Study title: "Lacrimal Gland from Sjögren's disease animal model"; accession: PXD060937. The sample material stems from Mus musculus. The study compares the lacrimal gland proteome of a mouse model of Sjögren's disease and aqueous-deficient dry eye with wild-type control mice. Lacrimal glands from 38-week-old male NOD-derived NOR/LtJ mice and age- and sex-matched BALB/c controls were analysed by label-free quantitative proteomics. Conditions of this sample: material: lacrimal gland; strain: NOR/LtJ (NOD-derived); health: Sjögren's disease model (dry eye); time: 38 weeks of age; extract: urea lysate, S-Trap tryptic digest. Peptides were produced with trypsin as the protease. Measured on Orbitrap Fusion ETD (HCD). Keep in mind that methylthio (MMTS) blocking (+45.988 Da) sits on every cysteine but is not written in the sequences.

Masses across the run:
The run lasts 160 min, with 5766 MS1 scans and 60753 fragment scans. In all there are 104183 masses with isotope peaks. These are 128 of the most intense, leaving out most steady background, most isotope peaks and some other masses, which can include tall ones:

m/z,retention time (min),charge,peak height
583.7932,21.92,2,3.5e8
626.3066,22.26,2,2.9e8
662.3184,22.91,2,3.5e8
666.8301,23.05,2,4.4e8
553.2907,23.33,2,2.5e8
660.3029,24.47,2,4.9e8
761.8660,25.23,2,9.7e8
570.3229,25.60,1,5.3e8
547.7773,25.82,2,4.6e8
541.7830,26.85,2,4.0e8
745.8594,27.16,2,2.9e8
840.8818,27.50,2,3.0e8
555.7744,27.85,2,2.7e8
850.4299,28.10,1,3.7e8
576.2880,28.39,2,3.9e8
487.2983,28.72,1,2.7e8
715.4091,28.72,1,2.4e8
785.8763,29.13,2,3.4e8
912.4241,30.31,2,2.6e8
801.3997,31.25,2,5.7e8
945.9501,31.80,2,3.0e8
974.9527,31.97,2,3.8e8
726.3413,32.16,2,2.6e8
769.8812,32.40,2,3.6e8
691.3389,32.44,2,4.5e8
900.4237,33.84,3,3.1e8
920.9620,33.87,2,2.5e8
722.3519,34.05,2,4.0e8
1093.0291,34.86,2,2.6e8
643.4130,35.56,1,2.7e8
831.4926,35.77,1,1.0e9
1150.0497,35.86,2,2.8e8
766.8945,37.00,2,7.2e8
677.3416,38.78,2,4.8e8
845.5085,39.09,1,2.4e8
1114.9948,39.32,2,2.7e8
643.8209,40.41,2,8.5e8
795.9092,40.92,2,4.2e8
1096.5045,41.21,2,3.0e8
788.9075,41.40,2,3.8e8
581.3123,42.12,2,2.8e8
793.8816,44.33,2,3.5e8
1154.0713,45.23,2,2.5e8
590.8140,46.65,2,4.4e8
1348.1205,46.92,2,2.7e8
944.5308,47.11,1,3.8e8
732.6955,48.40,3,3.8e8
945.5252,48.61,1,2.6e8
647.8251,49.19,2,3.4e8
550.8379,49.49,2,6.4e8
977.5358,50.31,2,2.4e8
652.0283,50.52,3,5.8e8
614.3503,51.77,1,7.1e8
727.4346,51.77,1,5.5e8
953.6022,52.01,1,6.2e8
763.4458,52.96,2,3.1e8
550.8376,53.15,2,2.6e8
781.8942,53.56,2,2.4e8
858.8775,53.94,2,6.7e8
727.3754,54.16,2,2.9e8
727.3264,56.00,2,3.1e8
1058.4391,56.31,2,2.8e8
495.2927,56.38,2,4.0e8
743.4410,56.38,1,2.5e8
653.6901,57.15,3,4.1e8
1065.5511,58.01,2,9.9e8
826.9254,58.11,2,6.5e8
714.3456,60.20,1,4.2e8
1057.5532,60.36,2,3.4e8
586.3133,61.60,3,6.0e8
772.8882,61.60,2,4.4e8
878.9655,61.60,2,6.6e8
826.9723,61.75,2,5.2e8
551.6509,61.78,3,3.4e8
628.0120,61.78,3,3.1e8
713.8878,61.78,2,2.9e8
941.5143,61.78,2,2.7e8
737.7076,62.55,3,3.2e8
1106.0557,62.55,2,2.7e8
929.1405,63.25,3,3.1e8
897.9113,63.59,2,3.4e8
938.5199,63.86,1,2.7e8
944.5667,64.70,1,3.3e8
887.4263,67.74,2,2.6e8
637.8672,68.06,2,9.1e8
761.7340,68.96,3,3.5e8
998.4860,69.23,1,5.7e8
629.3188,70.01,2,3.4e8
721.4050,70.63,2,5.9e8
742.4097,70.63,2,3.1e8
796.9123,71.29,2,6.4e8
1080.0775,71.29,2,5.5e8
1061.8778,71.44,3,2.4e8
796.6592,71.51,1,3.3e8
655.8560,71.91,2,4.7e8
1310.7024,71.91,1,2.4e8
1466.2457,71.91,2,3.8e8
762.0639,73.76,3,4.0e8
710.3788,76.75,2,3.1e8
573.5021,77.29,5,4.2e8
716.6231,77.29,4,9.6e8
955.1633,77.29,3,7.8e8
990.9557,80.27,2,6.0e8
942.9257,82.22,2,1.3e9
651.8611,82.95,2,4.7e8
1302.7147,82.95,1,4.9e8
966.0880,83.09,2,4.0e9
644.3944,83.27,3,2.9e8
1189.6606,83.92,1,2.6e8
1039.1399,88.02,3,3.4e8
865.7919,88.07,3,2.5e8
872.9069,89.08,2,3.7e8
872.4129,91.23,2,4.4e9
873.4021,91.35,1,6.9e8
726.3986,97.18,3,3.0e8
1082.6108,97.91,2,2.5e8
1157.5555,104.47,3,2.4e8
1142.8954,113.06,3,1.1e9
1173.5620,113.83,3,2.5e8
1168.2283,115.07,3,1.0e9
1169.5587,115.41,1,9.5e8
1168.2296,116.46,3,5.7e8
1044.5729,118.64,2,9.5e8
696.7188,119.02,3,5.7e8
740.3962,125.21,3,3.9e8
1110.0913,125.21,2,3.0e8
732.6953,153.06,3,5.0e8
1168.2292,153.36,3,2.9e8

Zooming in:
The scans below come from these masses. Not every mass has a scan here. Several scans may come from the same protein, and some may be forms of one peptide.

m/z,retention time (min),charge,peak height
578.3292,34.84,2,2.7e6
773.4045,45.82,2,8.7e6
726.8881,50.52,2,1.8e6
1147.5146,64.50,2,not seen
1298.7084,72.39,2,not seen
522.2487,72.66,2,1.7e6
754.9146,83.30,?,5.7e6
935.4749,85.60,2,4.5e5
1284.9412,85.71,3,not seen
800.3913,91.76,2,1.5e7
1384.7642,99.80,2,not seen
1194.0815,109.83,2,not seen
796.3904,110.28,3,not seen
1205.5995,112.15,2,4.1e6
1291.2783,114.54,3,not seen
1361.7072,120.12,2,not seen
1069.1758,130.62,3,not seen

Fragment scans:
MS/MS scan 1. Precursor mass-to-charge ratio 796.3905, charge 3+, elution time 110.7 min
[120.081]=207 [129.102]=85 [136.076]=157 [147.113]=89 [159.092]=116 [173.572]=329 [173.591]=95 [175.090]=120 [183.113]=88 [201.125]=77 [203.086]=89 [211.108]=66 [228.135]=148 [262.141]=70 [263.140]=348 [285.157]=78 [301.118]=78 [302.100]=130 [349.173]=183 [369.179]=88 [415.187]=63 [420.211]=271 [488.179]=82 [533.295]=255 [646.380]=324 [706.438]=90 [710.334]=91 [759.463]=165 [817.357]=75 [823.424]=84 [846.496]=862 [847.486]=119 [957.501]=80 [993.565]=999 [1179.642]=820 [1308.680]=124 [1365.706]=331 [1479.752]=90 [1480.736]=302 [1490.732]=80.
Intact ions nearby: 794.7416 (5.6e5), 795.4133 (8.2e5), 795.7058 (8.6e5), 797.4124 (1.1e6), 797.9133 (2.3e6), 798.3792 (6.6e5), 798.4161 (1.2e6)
Best candidate: MAISDELHYLEVYLTDEFAK
Chance of being right: 80%
Competing matches: nothing close
Protein: Vacuolar protein sorting-associated protein 35 (Vps35, Q9EQH3), if the peptide is right
Peak assignments: immonium F 120.081; y1-18 129.102; immonium Y 136.076; y1 147.113; a2 175.090; y3^2+ 183.113; y2-17 201.125; b2 203.086; y6 710.334; y7 823.424; y12 1490.732

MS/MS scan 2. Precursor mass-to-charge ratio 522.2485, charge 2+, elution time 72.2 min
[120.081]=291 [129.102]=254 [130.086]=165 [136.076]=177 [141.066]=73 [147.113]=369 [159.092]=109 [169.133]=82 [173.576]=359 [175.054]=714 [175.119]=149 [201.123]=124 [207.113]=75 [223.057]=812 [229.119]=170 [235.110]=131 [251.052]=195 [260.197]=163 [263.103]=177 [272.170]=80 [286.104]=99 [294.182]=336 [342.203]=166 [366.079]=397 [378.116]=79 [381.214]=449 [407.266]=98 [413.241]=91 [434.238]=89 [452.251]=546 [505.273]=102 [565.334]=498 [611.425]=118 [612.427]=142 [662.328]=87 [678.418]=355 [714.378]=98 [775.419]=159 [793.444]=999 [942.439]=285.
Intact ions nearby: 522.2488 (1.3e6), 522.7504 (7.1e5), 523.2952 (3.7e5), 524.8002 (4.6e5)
Best candidate: TCDLLASFK
Chance of being right: 99%
Competing matches: nothing close
Protein: Serpin B6 (Serpinb6, Q60854)
Peak assignments: immonium F 120.081; y1-18 129.102; y1-17 130.086; y1 147.113; internal DL-28 201.123; internal SF-28 207.113; a2 223.057; internal DL 229.119; internal SF 235.110; b2 251.052; y2 294.182; internal DLL 342.203; b3 366.079; internal CDL 378.116; y3 381.214; internal DLLA 413.241; y4-18 434.238; y4 452.251; y5 565.334; y6 678.418; y7 793.444; y8 942.439

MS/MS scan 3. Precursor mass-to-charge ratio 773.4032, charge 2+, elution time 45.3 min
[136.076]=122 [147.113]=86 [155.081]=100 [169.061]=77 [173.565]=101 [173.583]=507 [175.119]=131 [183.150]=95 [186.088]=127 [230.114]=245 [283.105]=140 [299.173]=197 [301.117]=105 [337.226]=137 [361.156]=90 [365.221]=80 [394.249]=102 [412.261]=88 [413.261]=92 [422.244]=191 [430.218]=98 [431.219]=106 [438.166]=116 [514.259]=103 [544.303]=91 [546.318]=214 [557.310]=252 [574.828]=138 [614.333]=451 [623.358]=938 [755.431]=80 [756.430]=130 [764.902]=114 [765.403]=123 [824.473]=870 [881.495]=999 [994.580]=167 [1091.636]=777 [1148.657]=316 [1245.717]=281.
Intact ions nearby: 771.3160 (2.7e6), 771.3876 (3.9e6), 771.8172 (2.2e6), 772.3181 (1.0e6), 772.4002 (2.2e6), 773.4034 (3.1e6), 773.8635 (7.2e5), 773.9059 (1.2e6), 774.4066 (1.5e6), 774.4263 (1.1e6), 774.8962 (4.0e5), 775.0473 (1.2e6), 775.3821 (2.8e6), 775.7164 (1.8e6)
Best candidate: QGIINPFPACKGVR
Chance of being right: 90%
Competing matches: nothing close
Protein: Isoform 4 of Kinesin-like protein KIF21A (Kif21a, Q9QXL2-4)
Peak assignments: b2-17 169.061; y1 175.119; b2 186.088; b3 299.173; b4-18 394.249; b4 412.261; b6 623.358; prec-17^2+ 764.902; prec-17^2+ iso1 765.403

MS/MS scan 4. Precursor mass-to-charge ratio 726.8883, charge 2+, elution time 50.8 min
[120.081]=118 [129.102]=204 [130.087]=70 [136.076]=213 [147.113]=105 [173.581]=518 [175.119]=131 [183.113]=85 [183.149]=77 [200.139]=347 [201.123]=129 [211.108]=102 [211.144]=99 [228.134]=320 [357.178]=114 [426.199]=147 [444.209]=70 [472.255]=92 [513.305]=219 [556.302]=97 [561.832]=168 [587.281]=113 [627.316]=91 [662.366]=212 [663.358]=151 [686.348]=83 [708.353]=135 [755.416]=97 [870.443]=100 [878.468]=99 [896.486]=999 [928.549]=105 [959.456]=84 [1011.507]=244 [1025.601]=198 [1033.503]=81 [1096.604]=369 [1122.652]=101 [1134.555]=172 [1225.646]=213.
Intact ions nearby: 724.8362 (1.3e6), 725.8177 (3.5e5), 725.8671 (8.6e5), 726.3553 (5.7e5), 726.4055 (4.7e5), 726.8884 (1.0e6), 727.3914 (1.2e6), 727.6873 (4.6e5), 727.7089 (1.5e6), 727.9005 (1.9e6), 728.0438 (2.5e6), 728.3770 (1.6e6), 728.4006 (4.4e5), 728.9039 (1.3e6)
Best candidate: NLESLPLVDTHSK
Chance of being right: 99%
Competing matches: nothing close
Protein: Vimentin (Vim, P20152)
Peak assignments: y1-18 129.102; y1-17 130.087; y1 147.113; internal SL-18 183.113; internal LP-28 183.149; a2 200.139; internal SL 201.123; b2-17 211.108; internal LP 211.144; b2 228.134; b3 357.178; b4-18 426.199; b4 444.209; y4 472.255; y5 587.281; y6 686.348; y8-18 878.468; y8 896.486; y10 1096.604; y11 1225.646

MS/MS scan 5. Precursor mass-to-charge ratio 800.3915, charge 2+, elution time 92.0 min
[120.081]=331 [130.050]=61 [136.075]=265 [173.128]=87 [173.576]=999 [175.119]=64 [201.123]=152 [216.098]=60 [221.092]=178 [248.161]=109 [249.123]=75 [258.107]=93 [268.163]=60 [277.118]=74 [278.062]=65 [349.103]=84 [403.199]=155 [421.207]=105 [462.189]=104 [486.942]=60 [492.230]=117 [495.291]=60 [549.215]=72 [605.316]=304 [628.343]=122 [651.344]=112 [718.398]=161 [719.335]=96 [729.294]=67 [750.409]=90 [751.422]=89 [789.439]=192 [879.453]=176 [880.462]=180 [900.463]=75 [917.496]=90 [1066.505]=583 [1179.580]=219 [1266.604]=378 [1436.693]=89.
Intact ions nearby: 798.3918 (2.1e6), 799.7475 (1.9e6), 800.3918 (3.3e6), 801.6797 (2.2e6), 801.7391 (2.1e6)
Best candidate: YGISLCQAILDETK
Chance of being right: 99%
Competing matches: nothing close
Protein: Annexin A1 (Anxa1, P10107)
Peak assignments: immonium Y 136.075; internal IS-28 173.128; internal IS 201.123; b2 221.092; y2 248.161; internal CQ 278.062; internal CQA 349.103; b4-18 403.199; b4 421.207; y4 492.230; y5 605.316; y6 718.398; y7 789.439; y8-17 900.463; y8 917.496; y9 1066.505; y10 1179.580; y11 1266.604; y13 1436.693

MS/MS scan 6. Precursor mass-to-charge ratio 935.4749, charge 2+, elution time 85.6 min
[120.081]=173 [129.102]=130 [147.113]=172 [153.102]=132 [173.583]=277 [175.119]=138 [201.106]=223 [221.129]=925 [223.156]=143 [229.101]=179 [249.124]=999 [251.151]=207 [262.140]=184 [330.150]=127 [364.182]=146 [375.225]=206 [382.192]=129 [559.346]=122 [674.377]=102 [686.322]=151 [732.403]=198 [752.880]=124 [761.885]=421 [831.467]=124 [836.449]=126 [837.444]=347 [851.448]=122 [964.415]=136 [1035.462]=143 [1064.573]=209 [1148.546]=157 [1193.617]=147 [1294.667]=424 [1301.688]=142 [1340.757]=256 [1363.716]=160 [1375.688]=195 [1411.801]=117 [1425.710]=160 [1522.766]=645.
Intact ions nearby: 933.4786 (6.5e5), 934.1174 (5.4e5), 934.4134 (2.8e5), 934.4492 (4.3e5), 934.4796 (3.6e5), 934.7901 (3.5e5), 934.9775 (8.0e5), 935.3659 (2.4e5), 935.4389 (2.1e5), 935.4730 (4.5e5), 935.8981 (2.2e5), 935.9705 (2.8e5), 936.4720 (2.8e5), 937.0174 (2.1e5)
Best candidate: HLMLPDFDLLEDIGNK
Chance of being right: 75%
Competing matches: TFVPMTENIYNAIIDK isolated at M+1 - 10%
Protein: X-ray repair cross-complementing protein 5 (Xrcc5, P27641), if the peptide is right
Peak assignments under the best match: immonium F 120.081; y1-18 129.102; y1 147.113; a2 223.156; b2 251.151; b3-18 364.182; b3 382.192; y12 1375.688

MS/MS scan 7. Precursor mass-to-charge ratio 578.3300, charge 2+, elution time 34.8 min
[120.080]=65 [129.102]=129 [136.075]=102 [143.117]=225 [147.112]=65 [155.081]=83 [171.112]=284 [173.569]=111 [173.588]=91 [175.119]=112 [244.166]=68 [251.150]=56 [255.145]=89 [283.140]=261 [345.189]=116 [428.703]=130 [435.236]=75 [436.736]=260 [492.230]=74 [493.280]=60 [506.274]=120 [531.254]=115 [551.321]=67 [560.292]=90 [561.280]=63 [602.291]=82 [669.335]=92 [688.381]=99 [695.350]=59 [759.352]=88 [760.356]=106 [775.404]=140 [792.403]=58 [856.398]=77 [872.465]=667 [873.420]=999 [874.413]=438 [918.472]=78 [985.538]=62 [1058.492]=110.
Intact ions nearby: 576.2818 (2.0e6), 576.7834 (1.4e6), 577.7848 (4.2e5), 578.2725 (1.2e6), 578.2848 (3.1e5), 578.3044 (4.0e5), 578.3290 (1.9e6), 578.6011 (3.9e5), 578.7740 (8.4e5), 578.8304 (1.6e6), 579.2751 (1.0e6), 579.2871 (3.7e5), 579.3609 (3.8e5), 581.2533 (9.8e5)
Best candidate: AVIPSHLAYGK
Chance of being right: 99%
Competing matches: nothing close
Protein: Peptidyl-prolyl cis-trans isomerase FKBP11 (Fkbp11, Q9D1M7)
Peak assignments: y1-18 129.102; immonium Y 136.075; a2 143.117; y1 147.112; b2 171.112; internal IPSH 435.236; y8^2+ 436.736; y9^2+ 493.280; internal PSHLA 506.274; y5 551.321; internal PSHLAY 669.335; y6 688.381; y7 775.404; y8 872.465; y9 985.538

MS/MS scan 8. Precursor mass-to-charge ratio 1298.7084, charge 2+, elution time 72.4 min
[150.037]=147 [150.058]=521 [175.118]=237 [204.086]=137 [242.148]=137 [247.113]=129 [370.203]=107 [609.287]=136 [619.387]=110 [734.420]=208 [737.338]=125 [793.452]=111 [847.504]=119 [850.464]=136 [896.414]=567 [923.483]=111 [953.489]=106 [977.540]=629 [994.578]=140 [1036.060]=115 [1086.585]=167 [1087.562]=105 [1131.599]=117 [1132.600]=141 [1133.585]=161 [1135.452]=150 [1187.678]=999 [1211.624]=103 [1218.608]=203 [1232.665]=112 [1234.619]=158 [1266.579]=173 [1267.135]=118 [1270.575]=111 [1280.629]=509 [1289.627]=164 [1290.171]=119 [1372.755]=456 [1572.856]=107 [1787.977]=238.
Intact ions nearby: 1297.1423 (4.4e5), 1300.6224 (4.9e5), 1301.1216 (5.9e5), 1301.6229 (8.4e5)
Best candidate: GVLQQPSVNTSIGQPLPSTQLYLR
Chance of being right: 90%
Competing matches: nothing close
Protein: Zinc finger and BTB domain-containing protein 20 (Zbtb20, Q8K0L9)
Peak assignments: y1 175.118; y13-18^2+ 734.420; y6 793.452; b9 923.483; y8 977.540; y19^2+ 1036.060; y10 1187.678; prec-17^2+ 1290.171; y12 1372.755; y14 1572.856; y16 1787.977

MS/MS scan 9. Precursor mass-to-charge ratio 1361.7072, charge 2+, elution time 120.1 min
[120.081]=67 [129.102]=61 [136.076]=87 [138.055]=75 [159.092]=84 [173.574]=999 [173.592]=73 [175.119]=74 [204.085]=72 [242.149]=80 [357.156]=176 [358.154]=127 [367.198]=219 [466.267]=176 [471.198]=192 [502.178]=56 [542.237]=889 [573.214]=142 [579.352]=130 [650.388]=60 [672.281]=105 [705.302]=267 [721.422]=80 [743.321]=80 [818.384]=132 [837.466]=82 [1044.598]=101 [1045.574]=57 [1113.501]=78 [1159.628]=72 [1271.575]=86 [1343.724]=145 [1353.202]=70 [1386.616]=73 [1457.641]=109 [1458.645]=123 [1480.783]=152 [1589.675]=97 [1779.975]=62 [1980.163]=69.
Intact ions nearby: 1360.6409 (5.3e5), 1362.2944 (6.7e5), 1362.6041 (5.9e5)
Best candidate: DDEAAAVALSSLVHALDELNMVAIVR
Chance of being right: 90%
Competing matches: nothing close
Protein: X-ray repair cross-complementing protein 5 (Xrcc5, P27641)
Peak assignments: y1 175.119; b5 502.178; b6 573.214; b7 672.281; b8 743.321; y9 1044.598; y10 1159.628; y12 1343.724; prec-17^2+ 1353.202; y13 1480.783; y16 1779.975

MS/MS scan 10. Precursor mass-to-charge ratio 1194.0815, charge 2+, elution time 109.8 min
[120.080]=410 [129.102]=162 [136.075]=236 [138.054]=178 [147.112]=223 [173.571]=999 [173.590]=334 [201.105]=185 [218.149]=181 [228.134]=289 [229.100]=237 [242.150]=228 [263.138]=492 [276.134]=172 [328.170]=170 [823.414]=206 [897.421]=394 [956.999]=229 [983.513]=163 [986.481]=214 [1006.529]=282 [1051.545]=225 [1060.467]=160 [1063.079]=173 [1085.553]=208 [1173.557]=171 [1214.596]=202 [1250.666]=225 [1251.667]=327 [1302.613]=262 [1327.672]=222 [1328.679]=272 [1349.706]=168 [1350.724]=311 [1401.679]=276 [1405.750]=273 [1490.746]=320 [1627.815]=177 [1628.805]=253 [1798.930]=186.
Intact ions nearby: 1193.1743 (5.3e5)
Best candidate: MAISDELHYLEVYLTDEFAK
Chance of being right: 90%
Competing matches: nothing close
Protein: Vacuolar protein sorting-associated protein 35 (Vps35, Q9EQH3)
Peak assignments: immonium F 120.080; y1-18 129.102; immonium Y 136.075; y1 147.112; y2 218.149; y7 823.414; b8 897.421; y8 986.481; b9 1060.467; y9 1085.553; b10 1173.557; y10 1214.596; b11 1302.613; y11 1327.672; y11 iso1 1328.679; b12 1401.679; y12 1490.746; y13 1627.815; y13 iso1 1628.805

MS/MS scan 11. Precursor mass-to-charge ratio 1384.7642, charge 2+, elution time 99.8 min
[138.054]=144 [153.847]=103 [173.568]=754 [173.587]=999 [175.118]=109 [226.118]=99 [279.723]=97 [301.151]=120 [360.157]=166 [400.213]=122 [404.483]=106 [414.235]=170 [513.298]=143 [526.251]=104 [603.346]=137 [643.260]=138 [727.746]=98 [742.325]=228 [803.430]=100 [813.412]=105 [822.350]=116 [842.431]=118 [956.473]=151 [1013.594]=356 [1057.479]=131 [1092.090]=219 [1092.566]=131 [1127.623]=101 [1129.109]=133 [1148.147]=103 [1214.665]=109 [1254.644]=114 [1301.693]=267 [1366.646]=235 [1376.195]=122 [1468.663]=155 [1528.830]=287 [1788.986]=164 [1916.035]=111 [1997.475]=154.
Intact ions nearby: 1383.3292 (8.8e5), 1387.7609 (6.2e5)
Best candidate: IVSNVPQLEFLNLSSNPLSLSVLER
Chance of being right: 90%
Competing matches: nothing close
Protein: Tubulin-specific chaperone cofactor E-like protein (Tbcel, Q8C5W3)
Peak assignments: y1 175.118; internal VSN 301.151; y3-17 400.213; b4 414.235; b5 513.298; y5 603.346; y9 1013.594; b10 1127.623; y11 1214.665; y12 1301.693; y14 1528.830; y16 1788.986

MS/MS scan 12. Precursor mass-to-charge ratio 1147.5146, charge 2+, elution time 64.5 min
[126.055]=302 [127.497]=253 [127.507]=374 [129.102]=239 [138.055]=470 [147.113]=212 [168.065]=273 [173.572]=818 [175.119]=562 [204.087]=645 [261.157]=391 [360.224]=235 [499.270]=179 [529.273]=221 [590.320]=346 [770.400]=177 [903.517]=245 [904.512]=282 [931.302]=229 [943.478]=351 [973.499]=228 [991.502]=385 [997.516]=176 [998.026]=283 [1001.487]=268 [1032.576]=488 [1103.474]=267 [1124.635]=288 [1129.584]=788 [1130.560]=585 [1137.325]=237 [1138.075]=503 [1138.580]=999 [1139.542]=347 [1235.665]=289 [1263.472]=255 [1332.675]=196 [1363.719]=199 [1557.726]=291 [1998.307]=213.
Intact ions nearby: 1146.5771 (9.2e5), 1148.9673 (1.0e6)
Best candidate: CSGN[Deamidated]GGGDVHQGFQSLLTEVNK
Chance of being right: 90%
Competing matches: nothing close
Protein: Serpin B6 (Serpinb6, Q60854)
Peak assignments: y1-18 129.102; y1 147.113; y2 261.157; y3 360.224; y5 590.320; y8 903.517; b10 931.302; y18^2+ 943.478; y11 1235.665; b13 1263.472; y12 1363.719

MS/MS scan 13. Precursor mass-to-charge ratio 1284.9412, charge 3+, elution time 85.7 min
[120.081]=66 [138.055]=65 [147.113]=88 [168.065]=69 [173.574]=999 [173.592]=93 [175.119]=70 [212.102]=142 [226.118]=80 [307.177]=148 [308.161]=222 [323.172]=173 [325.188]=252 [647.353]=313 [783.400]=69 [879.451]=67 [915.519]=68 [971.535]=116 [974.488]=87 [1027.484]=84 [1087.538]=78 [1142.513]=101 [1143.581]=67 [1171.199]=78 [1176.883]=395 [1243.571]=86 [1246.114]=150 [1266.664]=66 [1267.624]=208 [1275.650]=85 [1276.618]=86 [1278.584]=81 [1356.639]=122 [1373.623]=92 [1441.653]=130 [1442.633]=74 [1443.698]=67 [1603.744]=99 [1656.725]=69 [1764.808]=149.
Best candidate: NPLPPQPQVPETPWADEGGSVYHLTDEDFDQFVK
Chance of being right: 90%
Competing matches: nothing close
Protein: Protein disulfide-isomerase A5 (Pdia5, Q921X9)
Peak assignments: immonium F 120.081; y1 147.113; b2 212.102; internal PQ 226.118; b3-18 307.177; b3-17 308.161; internal PPQ 323.172; b3 325.188; b6 647.353; y6 783.400; b9 971.535; y8 1027.484; y9 1142.513; y31^3+ 1176.883; y10 1243.571; y11 1356.639; y25^2+ 1441.653; y28^2+ 1603.744; y13 1656.725; y31^2+ 1764.808

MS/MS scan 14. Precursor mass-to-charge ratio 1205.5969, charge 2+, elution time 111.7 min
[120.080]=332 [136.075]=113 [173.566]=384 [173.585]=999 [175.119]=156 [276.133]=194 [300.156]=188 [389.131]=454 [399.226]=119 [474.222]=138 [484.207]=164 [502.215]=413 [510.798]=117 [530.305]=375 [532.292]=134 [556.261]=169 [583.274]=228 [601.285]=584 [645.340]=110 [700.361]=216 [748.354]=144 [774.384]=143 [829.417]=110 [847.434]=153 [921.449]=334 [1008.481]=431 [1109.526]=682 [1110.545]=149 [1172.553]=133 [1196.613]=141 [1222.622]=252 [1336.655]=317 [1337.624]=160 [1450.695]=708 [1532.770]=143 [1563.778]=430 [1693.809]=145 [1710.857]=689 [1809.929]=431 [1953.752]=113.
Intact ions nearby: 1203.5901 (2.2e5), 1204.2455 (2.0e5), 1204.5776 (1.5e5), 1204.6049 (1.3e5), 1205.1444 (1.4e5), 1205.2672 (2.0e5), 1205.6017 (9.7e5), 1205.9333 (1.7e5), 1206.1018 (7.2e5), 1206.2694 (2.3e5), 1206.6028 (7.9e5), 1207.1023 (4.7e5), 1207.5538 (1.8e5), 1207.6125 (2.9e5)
Best candidate: SDADLVVFLNNLTSFEDQLNR
Chance of being right: 99%
Competing matches: nothing close
Protein: 2'-5'-oligoadenylate synthase 1A (Oas1a, P11928)
Peak assignments: immonium F 120.080; y1 175.119; internal ADL 300.156; b4 389.131; internal ADLV 399.226; a5 474.222; b5-18 484.207; b5 502.215; y4 530.305; b6-18 583.274; b6 601.285; y5 645.340; b7 700.361; y6 774.384; b8-18 829.417; b8 847.434; y7 921.449; y8 1008.481; y9 1109.526; prec-18^2+ 1196.613; y10 1222.622; y11 1336.655; y12 1450.695; y13 1563.778; y14-17 1693.809; y14 1710.857; y15 1809.929

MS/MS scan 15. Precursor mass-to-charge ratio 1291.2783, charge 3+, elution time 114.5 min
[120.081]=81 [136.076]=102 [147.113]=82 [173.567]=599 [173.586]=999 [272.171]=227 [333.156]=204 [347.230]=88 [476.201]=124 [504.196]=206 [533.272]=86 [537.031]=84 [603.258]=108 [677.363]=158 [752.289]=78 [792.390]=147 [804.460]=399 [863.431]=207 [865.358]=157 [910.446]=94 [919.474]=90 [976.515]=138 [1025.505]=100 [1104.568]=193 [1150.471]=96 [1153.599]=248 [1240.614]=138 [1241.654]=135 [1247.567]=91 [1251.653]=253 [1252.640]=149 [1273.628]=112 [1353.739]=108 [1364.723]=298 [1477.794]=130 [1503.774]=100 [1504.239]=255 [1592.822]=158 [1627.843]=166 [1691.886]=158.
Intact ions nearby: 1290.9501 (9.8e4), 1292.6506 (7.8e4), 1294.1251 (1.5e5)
Best candidate: VFDPSCGLPYYWNVETDLVSWLSPHDPNFVVTK isolated at M+1
Chance of being right: 75%
Competing matches: VFDPSCGLPYYWN[Deamidated]VETDLVSWLSPHDPNFVVTK - 15%
Protein: Polyglutamine-binding protein 1 (Pqbp1, Q91VJ5)
Peak assignments under the best match: immonium F 120.081; immonium Y 136.076; y1 147.113; y3 347.230; internal PSCGL 504.196; y12^2+ 677.363; y7 804.460; b8 865.358; y8 919.474; y10 1153.599; y11 1240.614; y12 1353.739

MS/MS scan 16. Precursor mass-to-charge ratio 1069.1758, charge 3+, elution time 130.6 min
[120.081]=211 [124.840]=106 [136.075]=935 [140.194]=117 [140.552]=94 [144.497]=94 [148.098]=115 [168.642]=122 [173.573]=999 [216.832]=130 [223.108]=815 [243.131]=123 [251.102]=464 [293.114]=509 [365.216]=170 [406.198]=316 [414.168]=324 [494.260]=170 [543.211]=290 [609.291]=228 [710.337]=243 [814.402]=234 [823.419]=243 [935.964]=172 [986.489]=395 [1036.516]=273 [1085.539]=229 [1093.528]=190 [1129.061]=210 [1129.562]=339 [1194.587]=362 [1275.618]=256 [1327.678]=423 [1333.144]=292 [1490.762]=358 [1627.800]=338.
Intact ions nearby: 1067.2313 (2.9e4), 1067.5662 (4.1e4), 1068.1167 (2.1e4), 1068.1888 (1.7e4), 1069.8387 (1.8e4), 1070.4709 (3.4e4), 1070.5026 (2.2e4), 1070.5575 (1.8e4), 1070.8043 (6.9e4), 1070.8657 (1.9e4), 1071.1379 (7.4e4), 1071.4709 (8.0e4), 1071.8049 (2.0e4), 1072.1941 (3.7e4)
Against scan 10, this peptide measures about 818.36 Da heavier. Shared peaks include scan 10's y7, y8, y9, y11, y12 and y13.
Best candidate: SYYELYMAISDELHYLEVYLTDEFAK
Chance of being right: 99%
Competing matches: nothing close
Protein: Vacuolar protein sorting-associated protein 35 (Vps35, Q9EQH3)
Peak assignments: immonium F 120.081; immonium Y 136.075; a2 223.108; b2 251.102; internal YE 293.114; y3 365.216; internal YEL 406.198; b3 414.168; y4 494.260; b4 543.211; y5 609.291; y6 710.337; y13^2+ 814.402; y7 823.419; y8 986.489; y17^2+ 1036.516; y9 1085.539; y21^2+ 1275.618; y11 1327.678; y12 1490.762; y13 1627.800

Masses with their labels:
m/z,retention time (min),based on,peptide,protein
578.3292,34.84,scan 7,AVIPSHLAYGK,Fkbp11
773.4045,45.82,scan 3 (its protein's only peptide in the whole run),QGIINPFPACKGVR,Kif21a (rests on one peptide)
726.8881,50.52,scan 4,NLESLPLVDTHSK,Vim
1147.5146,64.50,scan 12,CSGN[Deamidated]GGGDVHQGFQSLLTEVNK,Serpinb6
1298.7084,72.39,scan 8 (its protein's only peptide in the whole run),GVLQQPSVNTSIGQPLPSTQLYLR,Zbtb20 (rests on one peptide)
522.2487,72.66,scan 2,TCDLLASFK,Serpinb6
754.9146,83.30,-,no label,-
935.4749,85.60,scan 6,HLMLPDFDLLEDIGNK (uncertain),"Xrcc5, if the peptide is right"
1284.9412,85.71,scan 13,NPLPPQPQVPETPWADEGGSVYHLTDEDFDQFVK,Pdia5
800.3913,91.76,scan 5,YGISLCQAILDETK,Anxa1
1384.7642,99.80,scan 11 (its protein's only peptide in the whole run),IVSNVPQLEFLNLSSNPLSLSVLER,Tbcel (rests on one peptide)
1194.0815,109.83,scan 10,MAISDELHYLEVYLTDEFAK,Vps35
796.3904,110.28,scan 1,MAISDELHYLEVYLTDEFAK (uncertain),"Vps35, if the peptide is right"
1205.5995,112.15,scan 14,SDADLVVFLNNLTSFEDQLNR,Oas1a
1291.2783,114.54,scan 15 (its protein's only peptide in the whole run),VFDPSCGLPYYWNVETDLVSWLSPHDPNFVVTK isolated at M+1 (uncertain),Pqbp1 (rests on one peptide)
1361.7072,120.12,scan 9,DDEAAAVALSSLVHALDELNMVAIVR,Xrcc5
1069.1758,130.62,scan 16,SYYELYMAISDELHYLEVYLTDEFAK,Vps35

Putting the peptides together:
- Scans 2 and 12: 2 peptides of Serpin B6 (Serpinb6, Q60854). These scans cover residues 62-83 and 101-109 of its 378 residues.
- Scans 10 and 16: 2 peptides of Vacuolar protein sorting-associated protein 35 (Vps35, Q9EQH3). These scans cover residues 62-87 of its 796 residues. Scan 1 may belong here too.